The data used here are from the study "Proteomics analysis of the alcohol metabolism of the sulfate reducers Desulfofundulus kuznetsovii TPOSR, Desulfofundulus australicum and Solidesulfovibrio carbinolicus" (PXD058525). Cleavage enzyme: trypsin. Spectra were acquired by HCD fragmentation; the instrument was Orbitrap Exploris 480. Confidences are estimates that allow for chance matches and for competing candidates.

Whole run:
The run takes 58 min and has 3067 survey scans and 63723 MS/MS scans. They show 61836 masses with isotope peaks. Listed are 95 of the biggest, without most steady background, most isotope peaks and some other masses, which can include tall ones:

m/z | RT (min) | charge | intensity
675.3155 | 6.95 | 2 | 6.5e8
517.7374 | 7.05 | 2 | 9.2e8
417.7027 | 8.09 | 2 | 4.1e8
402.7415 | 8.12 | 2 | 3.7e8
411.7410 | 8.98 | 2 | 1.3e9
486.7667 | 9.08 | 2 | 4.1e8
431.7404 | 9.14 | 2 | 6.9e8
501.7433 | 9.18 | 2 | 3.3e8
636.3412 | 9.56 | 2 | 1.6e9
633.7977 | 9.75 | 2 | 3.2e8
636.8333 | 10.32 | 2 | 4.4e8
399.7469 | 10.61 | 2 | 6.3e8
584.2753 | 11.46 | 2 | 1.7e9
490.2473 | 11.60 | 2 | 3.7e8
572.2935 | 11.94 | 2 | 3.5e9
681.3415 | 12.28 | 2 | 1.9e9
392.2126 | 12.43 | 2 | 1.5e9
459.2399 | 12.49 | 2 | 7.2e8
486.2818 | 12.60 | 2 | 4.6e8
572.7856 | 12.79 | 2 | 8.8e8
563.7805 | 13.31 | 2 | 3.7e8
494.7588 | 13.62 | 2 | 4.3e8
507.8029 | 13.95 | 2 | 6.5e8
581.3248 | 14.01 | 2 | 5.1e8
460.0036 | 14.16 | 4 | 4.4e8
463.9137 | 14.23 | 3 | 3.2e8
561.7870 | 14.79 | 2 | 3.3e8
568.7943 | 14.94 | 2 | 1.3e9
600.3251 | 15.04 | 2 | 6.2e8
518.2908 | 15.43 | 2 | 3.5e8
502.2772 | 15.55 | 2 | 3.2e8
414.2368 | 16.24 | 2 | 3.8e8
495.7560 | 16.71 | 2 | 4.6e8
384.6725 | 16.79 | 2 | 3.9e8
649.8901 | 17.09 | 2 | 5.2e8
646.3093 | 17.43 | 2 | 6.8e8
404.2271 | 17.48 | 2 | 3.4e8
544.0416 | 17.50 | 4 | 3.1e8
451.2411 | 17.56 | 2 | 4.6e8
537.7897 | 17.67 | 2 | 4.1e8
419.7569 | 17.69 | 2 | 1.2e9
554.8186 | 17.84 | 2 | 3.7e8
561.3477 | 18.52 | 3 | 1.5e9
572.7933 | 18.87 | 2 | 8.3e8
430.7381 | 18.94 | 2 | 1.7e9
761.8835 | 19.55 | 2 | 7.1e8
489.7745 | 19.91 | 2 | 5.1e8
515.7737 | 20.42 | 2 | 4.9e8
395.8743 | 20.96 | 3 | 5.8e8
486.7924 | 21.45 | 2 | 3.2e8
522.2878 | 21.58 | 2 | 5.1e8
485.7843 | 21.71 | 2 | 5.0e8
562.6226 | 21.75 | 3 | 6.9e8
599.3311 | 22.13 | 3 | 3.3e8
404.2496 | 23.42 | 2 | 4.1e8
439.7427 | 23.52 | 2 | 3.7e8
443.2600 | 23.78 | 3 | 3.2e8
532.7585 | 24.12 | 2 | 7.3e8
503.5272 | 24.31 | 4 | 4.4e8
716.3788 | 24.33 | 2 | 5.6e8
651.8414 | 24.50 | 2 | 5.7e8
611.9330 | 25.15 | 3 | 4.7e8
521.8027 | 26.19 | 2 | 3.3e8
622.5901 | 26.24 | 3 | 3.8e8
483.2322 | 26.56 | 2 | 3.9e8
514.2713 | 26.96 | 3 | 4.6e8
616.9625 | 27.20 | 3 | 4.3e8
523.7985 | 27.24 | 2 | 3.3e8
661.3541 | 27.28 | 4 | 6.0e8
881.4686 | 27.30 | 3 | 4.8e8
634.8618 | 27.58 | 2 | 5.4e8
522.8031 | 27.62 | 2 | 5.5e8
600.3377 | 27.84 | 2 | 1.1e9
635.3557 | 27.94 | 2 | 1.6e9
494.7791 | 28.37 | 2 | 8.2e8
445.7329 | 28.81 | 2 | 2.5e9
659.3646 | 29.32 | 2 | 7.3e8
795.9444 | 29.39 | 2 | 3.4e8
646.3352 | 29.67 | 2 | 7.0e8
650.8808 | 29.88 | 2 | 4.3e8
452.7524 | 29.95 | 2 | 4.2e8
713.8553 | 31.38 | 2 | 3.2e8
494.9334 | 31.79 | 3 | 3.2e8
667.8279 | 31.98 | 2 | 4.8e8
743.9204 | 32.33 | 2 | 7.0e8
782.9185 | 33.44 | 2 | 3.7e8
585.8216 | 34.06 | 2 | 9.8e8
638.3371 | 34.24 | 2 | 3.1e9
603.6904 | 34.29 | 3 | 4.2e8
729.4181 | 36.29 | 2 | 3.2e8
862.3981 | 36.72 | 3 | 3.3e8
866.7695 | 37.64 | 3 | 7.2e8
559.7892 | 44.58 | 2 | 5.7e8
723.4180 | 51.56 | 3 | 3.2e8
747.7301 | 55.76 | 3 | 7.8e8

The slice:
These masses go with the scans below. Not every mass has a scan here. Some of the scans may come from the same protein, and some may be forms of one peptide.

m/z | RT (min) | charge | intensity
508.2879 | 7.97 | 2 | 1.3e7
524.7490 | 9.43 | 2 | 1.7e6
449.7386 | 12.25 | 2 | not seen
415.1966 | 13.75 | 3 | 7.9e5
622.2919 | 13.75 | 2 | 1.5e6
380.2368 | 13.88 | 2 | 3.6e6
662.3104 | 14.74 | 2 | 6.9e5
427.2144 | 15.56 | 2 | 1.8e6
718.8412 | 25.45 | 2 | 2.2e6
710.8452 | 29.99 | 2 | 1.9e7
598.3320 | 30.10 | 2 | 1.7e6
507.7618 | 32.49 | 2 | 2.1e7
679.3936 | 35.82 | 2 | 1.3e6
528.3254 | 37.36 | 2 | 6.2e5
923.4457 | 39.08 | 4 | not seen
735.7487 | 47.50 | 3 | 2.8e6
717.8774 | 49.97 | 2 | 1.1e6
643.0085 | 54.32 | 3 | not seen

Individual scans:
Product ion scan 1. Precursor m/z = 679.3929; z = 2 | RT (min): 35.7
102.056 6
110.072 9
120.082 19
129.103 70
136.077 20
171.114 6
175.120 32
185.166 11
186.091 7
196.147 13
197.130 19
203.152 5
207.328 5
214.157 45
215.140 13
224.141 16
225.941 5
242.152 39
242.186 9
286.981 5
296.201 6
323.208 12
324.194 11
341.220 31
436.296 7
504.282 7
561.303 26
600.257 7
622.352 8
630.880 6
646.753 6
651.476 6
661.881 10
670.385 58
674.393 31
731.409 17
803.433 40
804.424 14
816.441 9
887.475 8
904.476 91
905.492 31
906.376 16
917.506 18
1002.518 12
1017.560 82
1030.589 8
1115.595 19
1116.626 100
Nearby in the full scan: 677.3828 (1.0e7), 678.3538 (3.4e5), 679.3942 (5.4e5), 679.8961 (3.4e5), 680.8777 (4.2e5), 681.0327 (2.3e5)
Labelled peaks: [(102.056, "imm E"), (171.114, "int AV"), (175.120, "y1+"), (197.130, "int LT-H2O"), (214.157, "a2+"), (215.140, "int LT"), (224.141, "b2-H2O+"), (242.152, "b2+"), (323.208, "b3-H2O+"), (324.194, "b3-NH3+"), (341.220, "b3+"), (436.296, "b4-H2O+"), (561.303, "y5+"), (670.385, "prec-H2O++"), (674.393, "y6+"), (803.433, "y7+"), (904.476, "y8+"), (1017.560, "y9+"), (1116.626, "y10+")]
Top candidate: QLVLTELSEAVR
Certainty: 99%
Alternative assignments: nothing close
Protein: CCHC-type domain-containing protein (C3Y92_06850, A0A4P6HP99, Solidesulfovibrio carbinolicus)
Apparently also in the isolation window: NHFASYGEVLSVNLITDR, charge 3, m/z 679.02; its peaks: y4+ 504.282, y6+ 731.409, b8+ 906.376, y8+ 917.506, y9+ 1030.589

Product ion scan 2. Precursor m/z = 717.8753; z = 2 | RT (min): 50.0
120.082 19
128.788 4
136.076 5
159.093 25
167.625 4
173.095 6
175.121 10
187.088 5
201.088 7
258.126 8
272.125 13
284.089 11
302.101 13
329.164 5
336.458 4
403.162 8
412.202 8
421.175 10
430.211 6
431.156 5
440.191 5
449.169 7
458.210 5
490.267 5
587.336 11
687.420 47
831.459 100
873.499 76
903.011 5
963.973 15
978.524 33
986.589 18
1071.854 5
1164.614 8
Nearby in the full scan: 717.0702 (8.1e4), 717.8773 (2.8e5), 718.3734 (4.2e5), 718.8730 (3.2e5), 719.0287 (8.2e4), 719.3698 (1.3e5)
Labelled peaks: [(120.082, "imm F"), (159.093, "imm W"), (175.121, "y1+"), (284.089, "b3-H2O+"), (302.101, "b3+"), (421.175, "a4+"), (431.156, "b4-H2O+"), (449.169, "b4+"), (687.420, "y7+"), (873.499, "y8+"), (986.589, "y9+")]
Top candidate: EGDFIWGALSALR
Certainty: 90%
Alternative assignments: nothing close
Protein: CCHC-type domain-containing protein (C3Y92_06850, A0A4P6HP99, Solidesulfovibrio carbinolicus)

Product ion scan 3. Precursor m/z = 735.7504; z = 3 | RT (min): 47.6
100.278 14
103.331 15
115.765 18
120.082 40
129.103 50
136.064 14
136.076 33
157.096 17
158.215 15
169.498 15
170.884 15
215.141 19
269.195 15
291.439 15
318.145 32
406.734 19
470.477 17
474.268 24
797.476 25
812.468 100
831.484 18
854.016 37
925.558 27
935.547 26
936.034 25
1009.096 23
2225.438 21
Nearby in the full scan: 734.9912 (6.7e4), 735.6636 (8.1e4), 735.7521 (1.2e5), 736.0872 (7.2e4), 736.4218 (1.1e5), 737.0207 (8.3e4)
Labelled peaks: [(120.082, "imm F"), (136.076, "imm Y"), (318.145, "b3-H2O+"), (406.734, "y7++"), (474.268, "y4+"), (797.476, "y14++"), (812.468, "y7+"), (854.016, "y15++"), (925.558, "y8+"), (935.547, "y16++"), (1009.096, "y17++")]
Top candidate: STFYIANLLEKLPQIPTTR
Certainty: 90%
Alternative assignments: nothing close
Protein: CCHC-type domain-containing protein (C3Y92_06850, A0A4P6HP99, Solidesulfovibrio carbinolicus)

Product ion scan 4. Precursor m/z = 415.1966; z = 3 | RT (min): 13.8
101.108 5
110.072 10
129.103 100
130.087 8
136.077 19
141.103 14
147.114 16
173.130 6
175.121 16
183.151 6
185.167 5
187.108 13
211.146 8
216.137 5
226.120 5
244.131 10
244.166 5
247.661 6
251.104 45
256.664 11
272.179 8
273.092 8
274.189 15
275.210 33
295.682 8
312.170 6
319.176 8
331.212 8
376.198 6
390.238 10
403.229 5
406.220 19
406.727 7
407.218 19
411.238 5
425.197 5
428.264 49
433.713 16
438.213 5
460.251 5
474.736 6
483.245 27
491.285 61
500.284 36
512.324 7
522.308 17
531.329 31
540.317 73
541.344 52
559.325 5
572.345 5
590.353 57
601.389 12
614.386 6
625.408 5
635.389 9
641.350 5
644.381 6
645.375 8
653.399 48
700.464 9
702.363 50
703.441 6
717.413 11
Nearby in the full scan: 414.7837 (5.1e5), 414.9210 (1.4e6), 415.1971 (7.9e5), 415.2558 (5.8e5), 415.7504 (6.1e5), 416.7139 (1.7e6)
Labelled peaks: [(110.072, "imm H"), (136.077, "imm Y"), (175.121, "y1+"), (251.104, "a2+"), (274.189, "y2+"), (319.176, "y5++"), (376.198, "y6++"), (403.229, "y3+"), (425.197, "y7-NH3++"), (433.713, "y7++"), (474.736, "y8-NH3++"), (483.245, "y8++"), (500.284, "y4+")]
Top candidate: DYVDNHPEVR
Certainty: 99%
Alternative assignments: nothing close
Protein: DNA polymerase III subunit gamma/tau (dnaX, A0A4P6HKX7, Solidesulfovibrio carbinolicus)

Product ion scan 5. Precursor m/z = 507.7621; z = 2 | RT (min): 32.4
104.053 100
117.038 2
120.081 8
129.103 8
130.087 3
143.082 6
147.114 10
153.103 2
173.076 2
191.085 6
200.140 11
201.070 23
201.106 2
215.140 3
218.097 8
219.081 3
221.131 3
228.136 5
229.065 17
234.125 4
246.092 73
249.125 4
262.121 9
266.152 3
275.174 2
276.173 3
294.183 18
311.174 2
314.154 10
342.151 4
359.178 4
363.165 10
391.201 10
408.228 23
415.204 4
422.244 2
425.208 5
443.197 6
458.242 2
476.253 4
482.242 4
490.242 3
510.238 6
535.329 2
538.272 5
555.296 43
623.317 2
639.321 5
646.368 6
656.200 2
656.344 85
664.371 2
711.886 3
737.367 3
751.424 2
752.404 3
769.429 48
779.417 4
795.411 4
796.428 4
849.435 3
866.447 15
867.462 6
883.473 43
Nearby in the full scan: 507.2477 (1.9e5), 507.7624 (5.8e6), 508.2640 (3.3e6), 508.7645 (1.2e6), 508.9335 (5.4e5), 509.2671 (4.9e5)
Labelled peaks: [(104.053, "imm M"), (120.081, "imm F"), (129.103, "y1-H2O+"), (130.087, "y1-NH3+"), (147.114, "y1+"), (200.140, "int NI-CO"), (215.140, "int IT"), (218.097, "a2+"), (221.131, "int TF-CO"), (228.136, "int NI"), (229.065, "b2-NH3+"), (234.125, "int FN-CO"), (246.092, "b2+"), (249.125, "int TF"), (262.121, "int FN"), (276.173, "y2-H2O+"), (294.183, "y2+"), (342.151, "b3-NH3+"), (359.178, "b3+"), (363.165, "int TFN"), (391.201, "y3-NH3+"), (408.228, "y3+"), (443.197, "b4-NH3+"), (476.253, "int NITF"), (510.238, "int TFNF"), (538.272, "y4-NH3+"), (555.296, "y4+"), (639.321, "y5-NH3+"), (656.344, "y5+"), (751.424, "y6-H2O+"), (752.404, "y6-NH3+"), (769.429, "y6+"), (866.447, "y7-NH3+"), (883.473, "y7+")]
Top candidate: MNITFNFK
Certainty: 99%
Alternative assignments: nothing close
Protein: Ribosome hibernation promoting factor (raiA, A0A4P6HMN9, Solidesulfovibrio carbinolicus)

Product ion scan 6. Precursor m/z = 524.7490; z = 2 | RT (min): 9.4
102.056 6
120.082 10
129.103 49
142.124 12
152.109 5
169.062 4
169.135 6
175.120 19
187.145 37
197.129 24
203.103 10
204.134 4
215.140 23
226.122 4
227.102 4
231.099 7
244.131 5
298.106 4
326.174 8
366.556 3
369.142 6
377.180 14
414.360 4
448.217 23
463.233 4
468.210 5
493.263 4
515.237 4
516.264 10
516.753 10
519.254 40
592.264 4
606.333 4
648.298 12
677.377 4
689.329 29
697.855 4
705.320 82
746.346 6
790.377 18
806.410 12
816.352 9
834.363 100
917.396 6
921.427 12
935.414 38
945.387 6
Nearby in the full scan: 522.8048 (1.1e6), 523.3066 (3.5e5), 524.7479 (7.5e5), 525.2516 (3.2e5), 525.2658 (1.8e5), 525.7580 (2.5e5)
Labelled peaks: [(102.056, "imm E"), (175.120, "y1+"), (187.145, "a2+"), (197.129, "b2-H2O+"), (203.103, "int TE-CO"), (215.140, "b2+"), (231.099, "int TE"), (326.174, "b3-H2O+"), (377.180, "y3+"), (448.217, "y4+"), (468.210, "y9++"), (519.254, "y5+"), (648.298, "y6+"), (705.320, "y7+"), (816.352, "y8-H2O+"), (834.363, "y8+"), (917.396, "y9-H2O+"), (935.414, "y9+")]
Top candidate: LTEGEAASDR
Certainty: 90%
Alternative assignments: nothing close
Protein: DNA polymerase III subunit gamma/tau (dnaX, A0A4P6HKX7, Solidesulfovibrio carbinolicus)

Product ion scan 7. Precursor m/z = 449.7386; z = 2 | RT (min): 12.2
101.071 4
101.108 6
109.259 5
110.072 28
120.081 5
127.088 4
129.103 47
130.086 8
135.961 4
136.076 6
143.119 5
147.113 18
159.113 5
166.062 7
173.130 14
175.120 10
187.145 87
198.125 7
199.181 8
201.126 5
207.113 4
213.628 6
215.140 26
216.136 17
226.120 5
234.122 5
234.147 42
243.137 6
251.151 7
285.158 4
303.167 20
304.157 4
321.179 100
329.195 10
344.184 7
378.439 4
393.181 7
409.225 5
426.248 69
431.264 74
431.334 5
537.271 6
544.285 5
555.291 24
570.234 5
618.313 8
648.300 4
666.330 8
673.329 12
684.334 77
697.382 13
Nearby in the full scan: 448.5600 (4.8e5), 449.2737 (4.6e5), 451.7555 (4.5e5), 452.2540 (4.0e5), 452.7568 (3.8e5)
Labelled peaks: [(175.120, "y1+"), (187.145, "a2+"), (213.628, "y4++"), (215.140, "b2+"), (329.195, "y3+"), (344.184, "b3+"), (409.225, "y4-NH3+"), (426.248, "y4+"), (555.291, "y5+"), (666.330, "y6-H2O+"), (684.334, "y6+")]
Top candidate: TLEEPPGR
Certainty: 99%
Alternative assignments: nothing close
Protein: DNA polymerase III subunit gamma/tau (dnaX, A0A4P6HKX7, Solidesulfovibrio carbinolicus)

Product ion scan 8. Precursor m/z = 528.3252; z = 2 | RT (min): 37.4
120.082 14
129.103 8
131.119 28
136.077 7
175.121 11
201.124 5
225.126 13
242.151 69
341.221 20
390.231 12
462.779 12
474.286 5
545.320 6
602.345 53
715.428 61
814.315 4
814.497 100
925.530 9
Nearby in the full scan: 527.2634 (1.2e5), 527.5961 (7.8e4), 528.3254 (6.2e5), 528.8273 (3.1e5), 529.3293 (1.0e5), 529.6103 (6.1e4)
Labelled peaks: [(175.121, "y1+"), (225.126, "b2-NH3+"), (242.151, "b2+"), (341.221, "b3+"), (474.286, "y3+"), (545.320, "y4+"), (602.345, "y5+"), (715.428, "y6+"), (814.497, "y7+"), (925.530, "y8-NH3+")]
Top candidate: LQVLGALWR
Certainty: 99%
Alternative assignments: nothing close
Protein: CCHC-type domain-containing protein (C3Y92_06850, A0A4P6HP99, Solidesulfovibrio carbinolicus)

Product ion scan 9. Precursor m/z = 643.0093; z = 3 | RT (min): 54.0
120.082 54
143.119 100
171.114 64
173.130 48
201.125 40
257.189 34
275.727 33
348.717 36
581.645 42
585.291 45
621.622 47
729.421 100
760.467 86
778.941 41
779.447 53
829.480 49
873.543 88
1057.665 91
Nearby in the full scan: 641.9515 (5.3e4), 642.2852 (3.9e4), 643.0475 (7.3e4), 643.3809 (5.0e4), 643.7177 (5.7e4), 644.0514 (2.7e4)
Labelled peaks: no ion series assigned
Top candidate: no peptide assigned

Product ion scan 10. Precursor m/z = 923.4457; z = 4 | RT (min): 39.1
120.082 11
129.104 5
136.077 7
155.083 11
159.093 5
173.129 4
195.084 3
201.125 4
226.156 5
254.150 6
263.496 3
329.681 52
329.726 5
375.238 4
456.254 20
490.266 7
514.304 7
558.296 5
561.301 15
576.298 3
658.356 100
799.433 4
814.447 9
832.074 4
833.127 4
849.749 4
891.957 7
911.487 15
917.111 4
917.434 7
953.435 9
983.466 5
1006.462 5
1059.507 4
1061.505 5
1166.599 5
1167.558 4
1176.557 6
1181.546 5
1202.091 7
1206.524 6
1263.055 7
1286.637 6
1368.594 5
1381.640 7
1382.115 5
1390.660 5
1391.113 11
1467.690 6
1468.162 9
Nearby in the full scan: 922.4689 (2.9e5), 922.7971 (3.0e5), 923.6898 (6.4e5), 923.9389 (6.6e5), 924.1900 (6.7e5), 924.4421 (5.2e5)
Labelled peaks: no ion series assigned
Top candidate: unknown

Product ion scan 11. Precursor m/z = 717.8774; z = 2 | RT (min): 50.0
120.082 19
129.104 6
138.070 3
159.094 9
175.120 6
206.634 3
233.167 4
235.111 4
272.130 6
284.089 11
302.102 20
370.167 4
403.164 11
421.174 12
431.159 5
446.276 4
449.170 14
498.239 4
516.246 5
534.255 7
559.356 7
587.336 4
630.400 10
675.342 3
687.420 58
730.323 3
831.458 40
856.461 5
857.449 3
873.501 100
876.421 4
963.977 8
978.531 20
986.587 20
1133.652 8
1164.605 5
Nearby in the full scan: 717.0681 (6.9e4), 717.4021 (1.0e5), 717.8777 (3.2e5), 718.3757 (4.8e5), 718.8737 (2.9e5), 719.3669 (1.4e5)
Same precursor as scan 2 and at about the same time. The peaks in common include scan 2's b3+, b4+, y1+, y7+, y8+ and y9+.
Labelled peaks: [(120.082, "imm F"), (159.094, "imm W"), (175.120, "y1+"), (284.089, "b3-H2O+"), (302.102, "b3+"), (421.174, "a4+"), (431.159, "b4-H2O+"), (446.276, "y4+"), (449.170, "b4+"), (559.356, "y5+"), (630.400, "y6+"), (687.420, "y7+"), (730.323, "b6-H2O+"), (873.501, "y8+"), (986.587, "y9+"), (1133.652, "y10+")]
Top candidate: EGDFIWGALSALR
Certainty: 99%
Alternative assignments: nothing close
Protein: CCHC-type domain-containing protein (C3Y92_06850, A0A4P6HP99, Solidesulfovibrio carbinolicus)

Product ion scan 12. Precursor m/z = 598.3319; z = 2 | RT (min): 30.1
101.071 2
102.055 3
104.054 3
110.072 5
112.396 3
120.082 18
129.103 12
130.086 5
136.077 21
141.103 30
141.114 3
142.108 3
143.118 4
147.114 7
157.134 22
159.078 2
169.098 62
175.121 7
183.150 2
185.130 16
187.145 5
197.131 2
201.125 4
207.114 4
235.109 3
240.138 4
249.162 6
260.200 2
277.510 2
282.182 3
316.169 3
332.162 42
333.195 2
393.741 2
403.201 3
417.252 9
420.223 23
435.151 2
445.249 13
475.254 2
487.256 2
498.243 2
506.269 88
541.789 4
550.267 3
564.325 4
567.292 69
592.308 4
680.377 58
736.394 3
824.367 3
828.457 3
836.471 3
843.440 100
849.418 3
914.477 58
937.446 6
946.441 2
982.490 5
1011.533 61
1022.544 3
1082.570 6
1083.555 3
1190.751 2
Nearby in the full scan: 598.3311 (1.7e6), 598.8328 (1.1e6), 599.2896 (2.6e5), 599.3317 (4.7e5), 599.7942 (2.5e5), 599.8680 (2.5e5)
Labelled peaks: [(120.082, "imm F"), (136.077, "imm Y"), (141.103, "int AP-CO"), (142.108, "int AP-CO M+1"), (157.134, "a2+"), (159.078, "int GT"), (169.098, "int AP"), (175.121, "y1+"), (185.130, "b2+"), (207.114, "int AY-CO"), (235.109, "int AY"), (240.138, "int APA"), (282.182, "b3+"), (332.162, "int PAY"), (333.195, "y3+"), (403.201, "y4-NH3+"), (420.223, "y4+"), (445.249, "int PAYL"), (506.269, "y9++"), (541.789, "y10++"), (550.267, "y5-NH3+"), (567.292, "y5+"), (680.377, "y6+"), (843.440, "y7+"), (914.477, "y8+"), (1011.533, "y9+"), (1082.570, "y10+")]
Top candidate: IAPAYLFSGTR
Certainty: 99%
Alternative assignments: nothing close
Protein: DNA polymerase III subunit gamma/tau (dnaX, A0A4P6HKX7, Solidesulfovibrio carbinolicus)

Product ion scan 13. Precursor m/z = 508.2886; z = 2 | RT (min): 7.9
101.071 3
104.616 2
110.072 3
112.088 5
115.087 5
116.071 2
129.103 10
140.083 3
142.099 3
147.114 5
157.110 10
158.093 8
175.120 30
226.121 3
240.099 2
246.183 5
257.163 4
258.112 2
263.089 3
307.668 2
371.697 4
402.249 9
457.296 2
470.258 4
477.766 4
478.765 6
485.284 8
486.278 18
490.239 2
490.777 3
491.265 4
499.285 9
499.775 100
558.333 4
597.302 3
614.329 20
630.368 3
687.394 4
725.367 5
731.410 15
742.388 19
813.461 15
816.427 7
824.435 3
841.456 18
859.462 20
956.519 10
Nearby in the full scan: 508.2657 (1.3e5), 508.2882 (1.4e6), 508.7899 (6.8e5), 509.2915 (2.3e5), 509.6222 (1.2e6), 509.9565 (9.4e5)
Labelled peaks: [(101.071, "imm Q"), (112.088, "imm R-NH3"), (157.110, "y1-H2O+"), (158.093, "y1-NH3+"), (175.120, "y1+"), (240.099, "int EQ-H2O"), (257.163, "y2-NH3+"), (258.112, "int EQ"), (307.668, "b5++"), (371.697, "b6++"), (402.249, "y3+"), (485.284, "b4+"), (499.285, "prec-H2O++"), (499.775, "prec-NH3++"), (597.302, "b5-NH3+"), (614.329, "b5+"), (725.367, "b6-NH3+"), (731.410, "y6+"), (742.388, "b6+"), (813.461, "a7+"), (824.435, "b7-NH3+"), (841.456, "b7+"), (859.462, "y7+")]
Top candidate: RQTVEQVR
Certainty: 99%
Alternative assignments: nothing close
Protein: Ribosome hibernation promoting factor (raiA, A0A4P6HMN9, Solidesulfovibrio carbinolicus)

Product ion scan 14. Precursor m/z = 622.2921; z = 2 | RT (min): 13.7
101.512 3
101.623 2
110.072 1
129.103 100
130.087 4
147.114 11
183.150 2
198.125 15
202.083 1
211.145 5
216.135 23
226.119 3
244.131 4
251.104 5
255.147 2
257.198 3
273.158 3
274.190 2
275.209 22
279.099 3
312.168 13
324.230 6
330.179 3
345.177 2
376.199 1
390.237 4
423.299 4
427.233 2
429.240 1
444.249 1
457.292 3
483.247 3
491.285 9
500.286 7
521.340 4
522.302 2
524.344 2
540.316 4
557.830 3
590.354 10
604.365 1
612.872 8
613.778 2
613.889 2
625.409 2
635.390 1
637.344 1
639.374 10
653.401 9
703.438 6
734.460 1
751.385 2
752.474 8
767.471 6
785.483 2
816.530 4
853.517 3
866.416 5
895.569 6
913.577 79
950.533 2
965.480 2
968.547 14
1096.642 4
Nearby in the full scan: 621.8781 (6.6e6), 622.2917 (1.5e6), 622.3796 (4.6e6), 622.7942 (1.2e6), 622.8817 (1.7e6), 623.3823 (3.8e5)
Same neutral mass as scan 4, in a different charge state and at about the same time. Recurring here: scan 4's y2+, y4+, y6++ and y8++.
Labelled peaks: [(110.072, "imm H"), (251.104, "a2+"), (274.190, "y2+"), (279.099, "b2+"), (376.199, "y6++"), (483.247, "y8++"), (500.286, "y4+"), (613.778, "prec-NH3++"), (637.344, "y5+"), (751.385, "y6+"), (866.416, "y7+"), (965.480, "y8+")]
Top candidate: DYVDNHPEVR
Certainty: 90%
Alternative assignments: nothing close
Protein: DNA polymerase III subunit gamma/tau (dnaX, A0A4P6HKX7, Solidesulfovibrio carbinolicus)

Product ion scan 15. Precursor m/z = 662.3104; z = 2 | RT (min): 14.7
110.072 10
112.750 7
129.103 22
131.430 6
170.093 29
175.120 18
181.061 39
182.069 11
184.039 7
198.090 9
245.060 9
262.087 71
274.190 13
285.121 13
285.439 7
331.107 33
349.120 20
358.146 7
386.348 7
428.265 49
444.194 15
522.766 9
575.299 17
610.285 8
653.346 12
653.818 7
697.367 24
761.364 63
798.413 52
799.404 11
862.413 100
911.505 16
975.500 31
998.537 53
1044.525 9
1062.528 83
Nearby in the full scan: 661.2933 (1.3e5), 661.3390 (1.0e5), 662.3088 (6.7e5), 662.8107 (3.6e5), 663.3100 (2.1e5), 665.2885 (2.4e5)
Labelled peaks: [(175.120, "y1+"), (198.090, "b2-CH4SO+"), (245.060, "b2-NH3+"), (262.087, "b2+"), (274.190, "y2+"), (285.121, "b3-CH4SO+"), (331.107, "b3-H2O+"), (349.120, "b3+"), (428.265, "y4+"), (444.194, "b4-H2O+"), (522.766, "y10-H2O++"), (575.299, "y5+"), (697.367, "y7-CH4SO+"), (761.364, "y7+"), (798.413, "y8-CH4SO+"), (862.413, "y8+"), (911.505, "y9-CH4SO+"), (975.500, "y9+"), (998.537, "y10-CH4SO+"), (1044.525, "y10-H2O+"), (1062.528, "y10+")]
Top candidate: NM[+15.9949]SLTGEM[+15.9949]PGVR
Certainty: 99%
Alternative assignments: nothing close
Protein: Small ribosomal subunit protein uS14 (rpsZ, A0A4P6HQJ9, Solidesulfovibrio carbinolicus)

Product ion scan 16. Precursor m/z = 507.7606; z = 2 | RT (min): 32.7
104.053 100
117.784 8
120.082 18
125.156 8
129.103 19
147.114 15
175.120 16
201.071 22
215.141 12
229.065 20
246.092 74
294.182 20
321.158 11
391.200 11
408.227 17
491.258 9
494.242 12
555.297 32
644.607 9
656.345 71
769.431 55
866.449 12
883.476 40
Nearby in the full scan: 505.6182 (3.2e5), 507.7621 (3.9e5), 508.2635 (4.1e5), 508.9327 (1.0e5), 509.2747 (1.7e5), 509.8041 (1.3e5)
Same precursor as scan 5 and at about the same time. The peaks in common include scan 5's b2+, y1+, y2+, y3+, y4+, y5+, y6+ and y7+.
Labelled peaks: [(104.053, "imm M"), (120.082, "imm F"), (129.103, "y1-H2O+"), (147.114, "y1+"), (215.141, "int IT"), (229.065, "b2-NH3+"), (246.092, "b2+"), (294.182, "y2+"), (391.200, "y3-NH3+"), (408.227, "y3+"), (555.297, "y4+"), (656.345, "y5+"), (769.431, "y6+"), (866.449, "y7-NH3+"), (883.476, "y7+")]
Top candidate: MNITFNFK
Certainty: 99%
Alternative assignments: nothing close
Protein: Ribosome hibernation promoting factor (raiA, A0A4P6HMN9, Solidesulfovibrio carbinolicus)

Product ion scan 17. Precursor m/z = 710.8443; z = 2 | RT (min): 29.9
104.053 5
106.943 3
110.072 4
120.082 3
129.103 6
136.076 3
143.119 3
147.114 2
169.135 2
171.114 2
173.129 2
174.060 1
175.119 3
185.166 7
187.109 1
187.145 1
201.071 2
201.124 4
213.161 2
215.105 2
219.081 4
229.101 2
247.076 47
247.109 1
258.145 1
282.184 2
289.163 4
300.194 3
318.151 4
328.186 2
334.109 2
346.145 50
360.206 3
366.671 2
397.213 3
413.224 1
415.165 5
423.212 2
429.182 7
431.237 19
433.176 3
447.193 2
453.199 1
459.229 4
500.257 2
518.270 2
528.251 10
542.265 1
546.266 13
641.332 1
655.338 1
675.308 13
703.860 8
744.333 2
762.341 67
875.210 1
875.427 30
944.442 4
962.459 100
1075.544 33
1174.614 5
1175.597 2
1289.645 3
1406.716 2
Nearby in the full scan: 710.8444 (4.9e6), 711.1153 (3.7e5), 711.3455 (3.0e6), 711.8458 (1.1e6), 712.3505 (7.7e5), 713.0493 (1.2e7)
Labelled peaks: [(104.053, "imm M"), (173.129, "int IS-CO"), (175.119, "y1+"), (185.166, "int VI-CO"), (187.109, "int DV-CO"), (201.124, "int IS"), (213.161, "int VI"), (215.105, "int DV"), (219.081, "a2+"), (247.076, "b2+"), (282.184, "int VIS-H2O"), (289.163, "y3+"), (300.194, "int VIS"), (318.151, "a3+"), (328.186, "int DVI"), (346.145, "b3+"), (431.237, "y5+"), (459.229, "b4+"), (518.270, "a5+"), (528.251, "b5-H2O+"), (546.266, "b5+"), (641.332, "b6-H2O+"), (675.308, "y7+"), (744.333, "y8-H2O+"), (762.341, "y8+"), (875.427, "b8+"), (944.442, "y10-H2O+"), (962.459, "y10+"), (1075.544, "y11+"), (1174.614, "y12+"), (1289.645, "y13+")]
Top candidate: MDVISISEDAAGGR
Certainty: 99%
Alternative assignments: nothing close
Protein: Ribosome hibernation promoting factor (raiA, A0A4P6HMN9, Solidesulfovibrio carbinolicus)

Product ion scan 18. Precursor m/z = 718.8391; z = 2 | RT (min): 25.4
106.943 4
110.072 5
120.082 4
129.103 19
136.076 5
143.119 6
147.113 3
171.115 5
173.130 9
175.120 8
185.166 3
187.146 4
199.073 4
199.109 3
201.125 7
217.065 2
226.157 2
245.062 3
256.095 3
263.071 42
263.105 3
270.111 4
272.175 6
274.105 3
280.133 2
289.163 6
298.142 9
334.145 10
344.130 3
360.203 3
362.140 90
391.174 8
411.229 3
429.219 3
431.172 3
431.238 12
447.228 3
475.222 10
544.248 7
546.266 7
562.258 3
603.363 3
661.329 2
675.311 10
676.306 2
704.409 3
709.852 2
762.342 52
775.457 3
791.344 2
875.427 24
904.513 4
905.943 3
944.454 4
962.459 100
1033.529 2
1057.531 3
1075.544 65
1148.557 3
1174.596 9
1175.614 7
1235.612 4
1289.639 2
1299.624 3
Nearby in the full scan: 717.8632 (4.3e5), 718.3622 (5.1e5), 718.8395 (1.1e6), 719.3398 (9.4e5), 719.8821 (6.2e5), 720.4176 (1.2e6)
Against scan 17, the neutral mass is about 15.99 Da heavier. Shared peaks include that scan's y1+, y3+, y5+, y7+, y8+, y10+, y11+ and y13+. Moved by the same mass: that scan's b2+ to 263.071, b3+ to 362.140, b4+ to 475.222, b5+ to 562.258.
Labelled peaks: [(173.130, "int IS-CO"), (175.120, "y1+"), (199.073, "b2-CH4SO+"), (201.125, "int IS"), (245.062, "b2-H2O+"), (263.071, "b2+"), (289.163, "y3+"), (298.142, "b3-CH4SO+"), (334.145, "a3+"), (344.130, "b3-H2O+"), (360.203, "y4+"), (362.140, "b3+"), (411.229, "b4-CH4SO+"), (431.238, "y5+"), (447.228, "a4+"), (475.222, "b4+"), (544.248, "b5-H2O+"), (546.266, "y6+"), (562.258, "b5+"), (675.311, "y7+"), (762.342, "y8+"), (875.427, "y9+"), (944.454, "y10-H2O+"), (962.459, "y10+"), (1057.531, "y11-H2O+"), (1075.544, "y11+"), (1289.639, "y13+")]
Top candidate: M[+15.9949]DVISISEDAAGGR
Certainty: 99%
Alternative assignments: nothing close
Protein: Ribosome hibernation promoting factor (raiA, A0A4P6HMN9, Solidesulfovibrio carbinolicus)

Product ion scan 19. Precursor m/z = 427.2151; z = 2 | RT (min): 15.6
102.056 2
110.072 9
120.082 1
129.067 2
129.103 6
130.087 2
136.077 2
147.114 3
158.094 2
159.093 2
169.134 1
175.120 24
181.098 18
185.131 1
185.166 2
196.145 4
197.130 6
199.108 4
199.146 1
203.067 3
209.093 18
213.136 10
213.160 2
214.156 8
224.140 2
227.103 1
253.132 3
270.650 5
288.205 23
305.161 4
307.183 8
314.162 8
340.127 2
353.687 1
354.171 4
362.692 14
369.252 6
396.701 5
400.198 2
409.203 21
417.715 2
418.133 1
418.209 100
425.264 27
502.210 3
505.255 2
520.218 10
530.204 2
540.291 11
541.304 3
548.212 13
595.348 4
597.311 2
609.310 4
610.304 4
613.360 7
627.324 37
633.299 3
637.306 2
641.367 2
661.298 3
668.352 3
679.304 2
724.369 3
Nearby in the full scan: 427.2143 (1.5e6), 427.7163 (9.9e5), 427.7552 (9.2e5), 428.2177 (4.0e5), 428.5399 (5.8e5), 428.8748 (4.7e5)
Labelled peaks: [(102.056, "a1+"), (110.072, "imm H"), (158.094, "y1-NH3+"), (175.120, "y1+"), (199.108, "a2+"), (203.067, "int SD"), (209.093, "b2-H2O+"), (227.103, "b2+"), (270.650, "y4++"), (288.205, "y2+"), (305.161, "y5-H2O++"), (314.162, "y5++"), (340.127, "int SDH"), (353.687, "y6-H2O++"), (362.692, "y6++"), (418.209, "prec-H2O++"), (425.264, "y3+"), (540.291, "y4+"), (548.212, "b5-H2O+"), (609.310, "y5-H2O+"), (627.324, "y5+"), (661.298, "b6-H2O+"), (679.304, "b6+")]
Top candidate: EPSDHLR
Certainty: 99%
Alternative assignments: nothing close
Protein: Ribosome hibernation promoting factor (raiA, A0A4P6HMN9, Solidesulfovibrio carbinolicus)

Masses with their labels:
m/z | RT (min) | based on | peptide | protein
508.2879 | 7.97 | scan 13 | RQTVEQVR | raiA
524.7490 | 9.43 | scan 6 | LTEGEAASDR | dnaX
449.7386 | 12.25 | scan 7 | TLEEPPGR | dnaX
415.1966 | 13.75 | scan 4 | DYVDNHPEVR | dnaX
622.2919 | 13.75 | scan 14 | DYVDNHPEVR | dnaX
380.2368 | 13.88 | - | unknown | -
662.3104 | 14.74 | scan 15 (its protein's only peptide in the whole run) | NM[+15.9949]SLTGEM[+15.9949]PGVR | rpsZ (rests on one peptide)
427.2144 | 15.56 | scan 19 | EPSDHLR | raiA
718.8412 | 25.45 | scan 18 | M[+15.9949]DVISISEDAAGGR | raiA
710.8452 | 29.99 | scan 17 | MDVISISEDAAGGR | raiA
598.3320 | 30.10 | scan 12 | IAPAYLFSGTR | dnaX
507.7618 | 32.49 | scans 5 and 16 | MNITFNFK | raiA
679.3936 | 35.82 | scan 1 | QLVLTELSEAVR | CCHC-type domain-containing protein (A0A4P6HP99)
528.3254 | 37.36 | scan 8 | LQVLGALWR | CCHC-type domain-containing protein (A0A4P6HP99)
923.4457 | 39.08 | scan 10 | unknown | -
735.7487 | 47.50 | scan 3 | STFYIANLLEKLPQIPTTR | CCHC-type domain-containing protein (A0A4P6HP99)
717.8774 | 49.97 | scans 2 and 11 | EGDFIWGALSALR | CCHC-type domain-containing protein (A0A4P6HP99)
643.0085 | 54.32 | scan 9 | unknown | -

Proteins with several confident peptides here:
- Scans 1, 2, 3, 8 and 11: 4 peptides of CCHC-type domain-containing protein (C3Y92_06850, A0A4P6HP99, Solidesulfovibrio carbinolicus). These scans cover residues 2-20, 463-475, 616-624 and 637-648 of its 905 residues.
- Scans 4, 6, 7, 12 and 14: 4 peptides of DNA polymerase III subunit gamma/tau (dnaX, A0A4P6HKX7, Solidesulfovibrio carbinolicus). These scans cover residues 37-47, 142-149, 614-623 and 631-640 of its 656 residues.
- Scans 5, 13, 16, 17, 18 and 19: 4 peptides of Ribosome hibernation promoting factor (raiA, A0A4P6HMN9, Solidesulfovibrio carbinolicus). These scans cover residues 1-8, 11-17 and 99-120 of its 182 residues.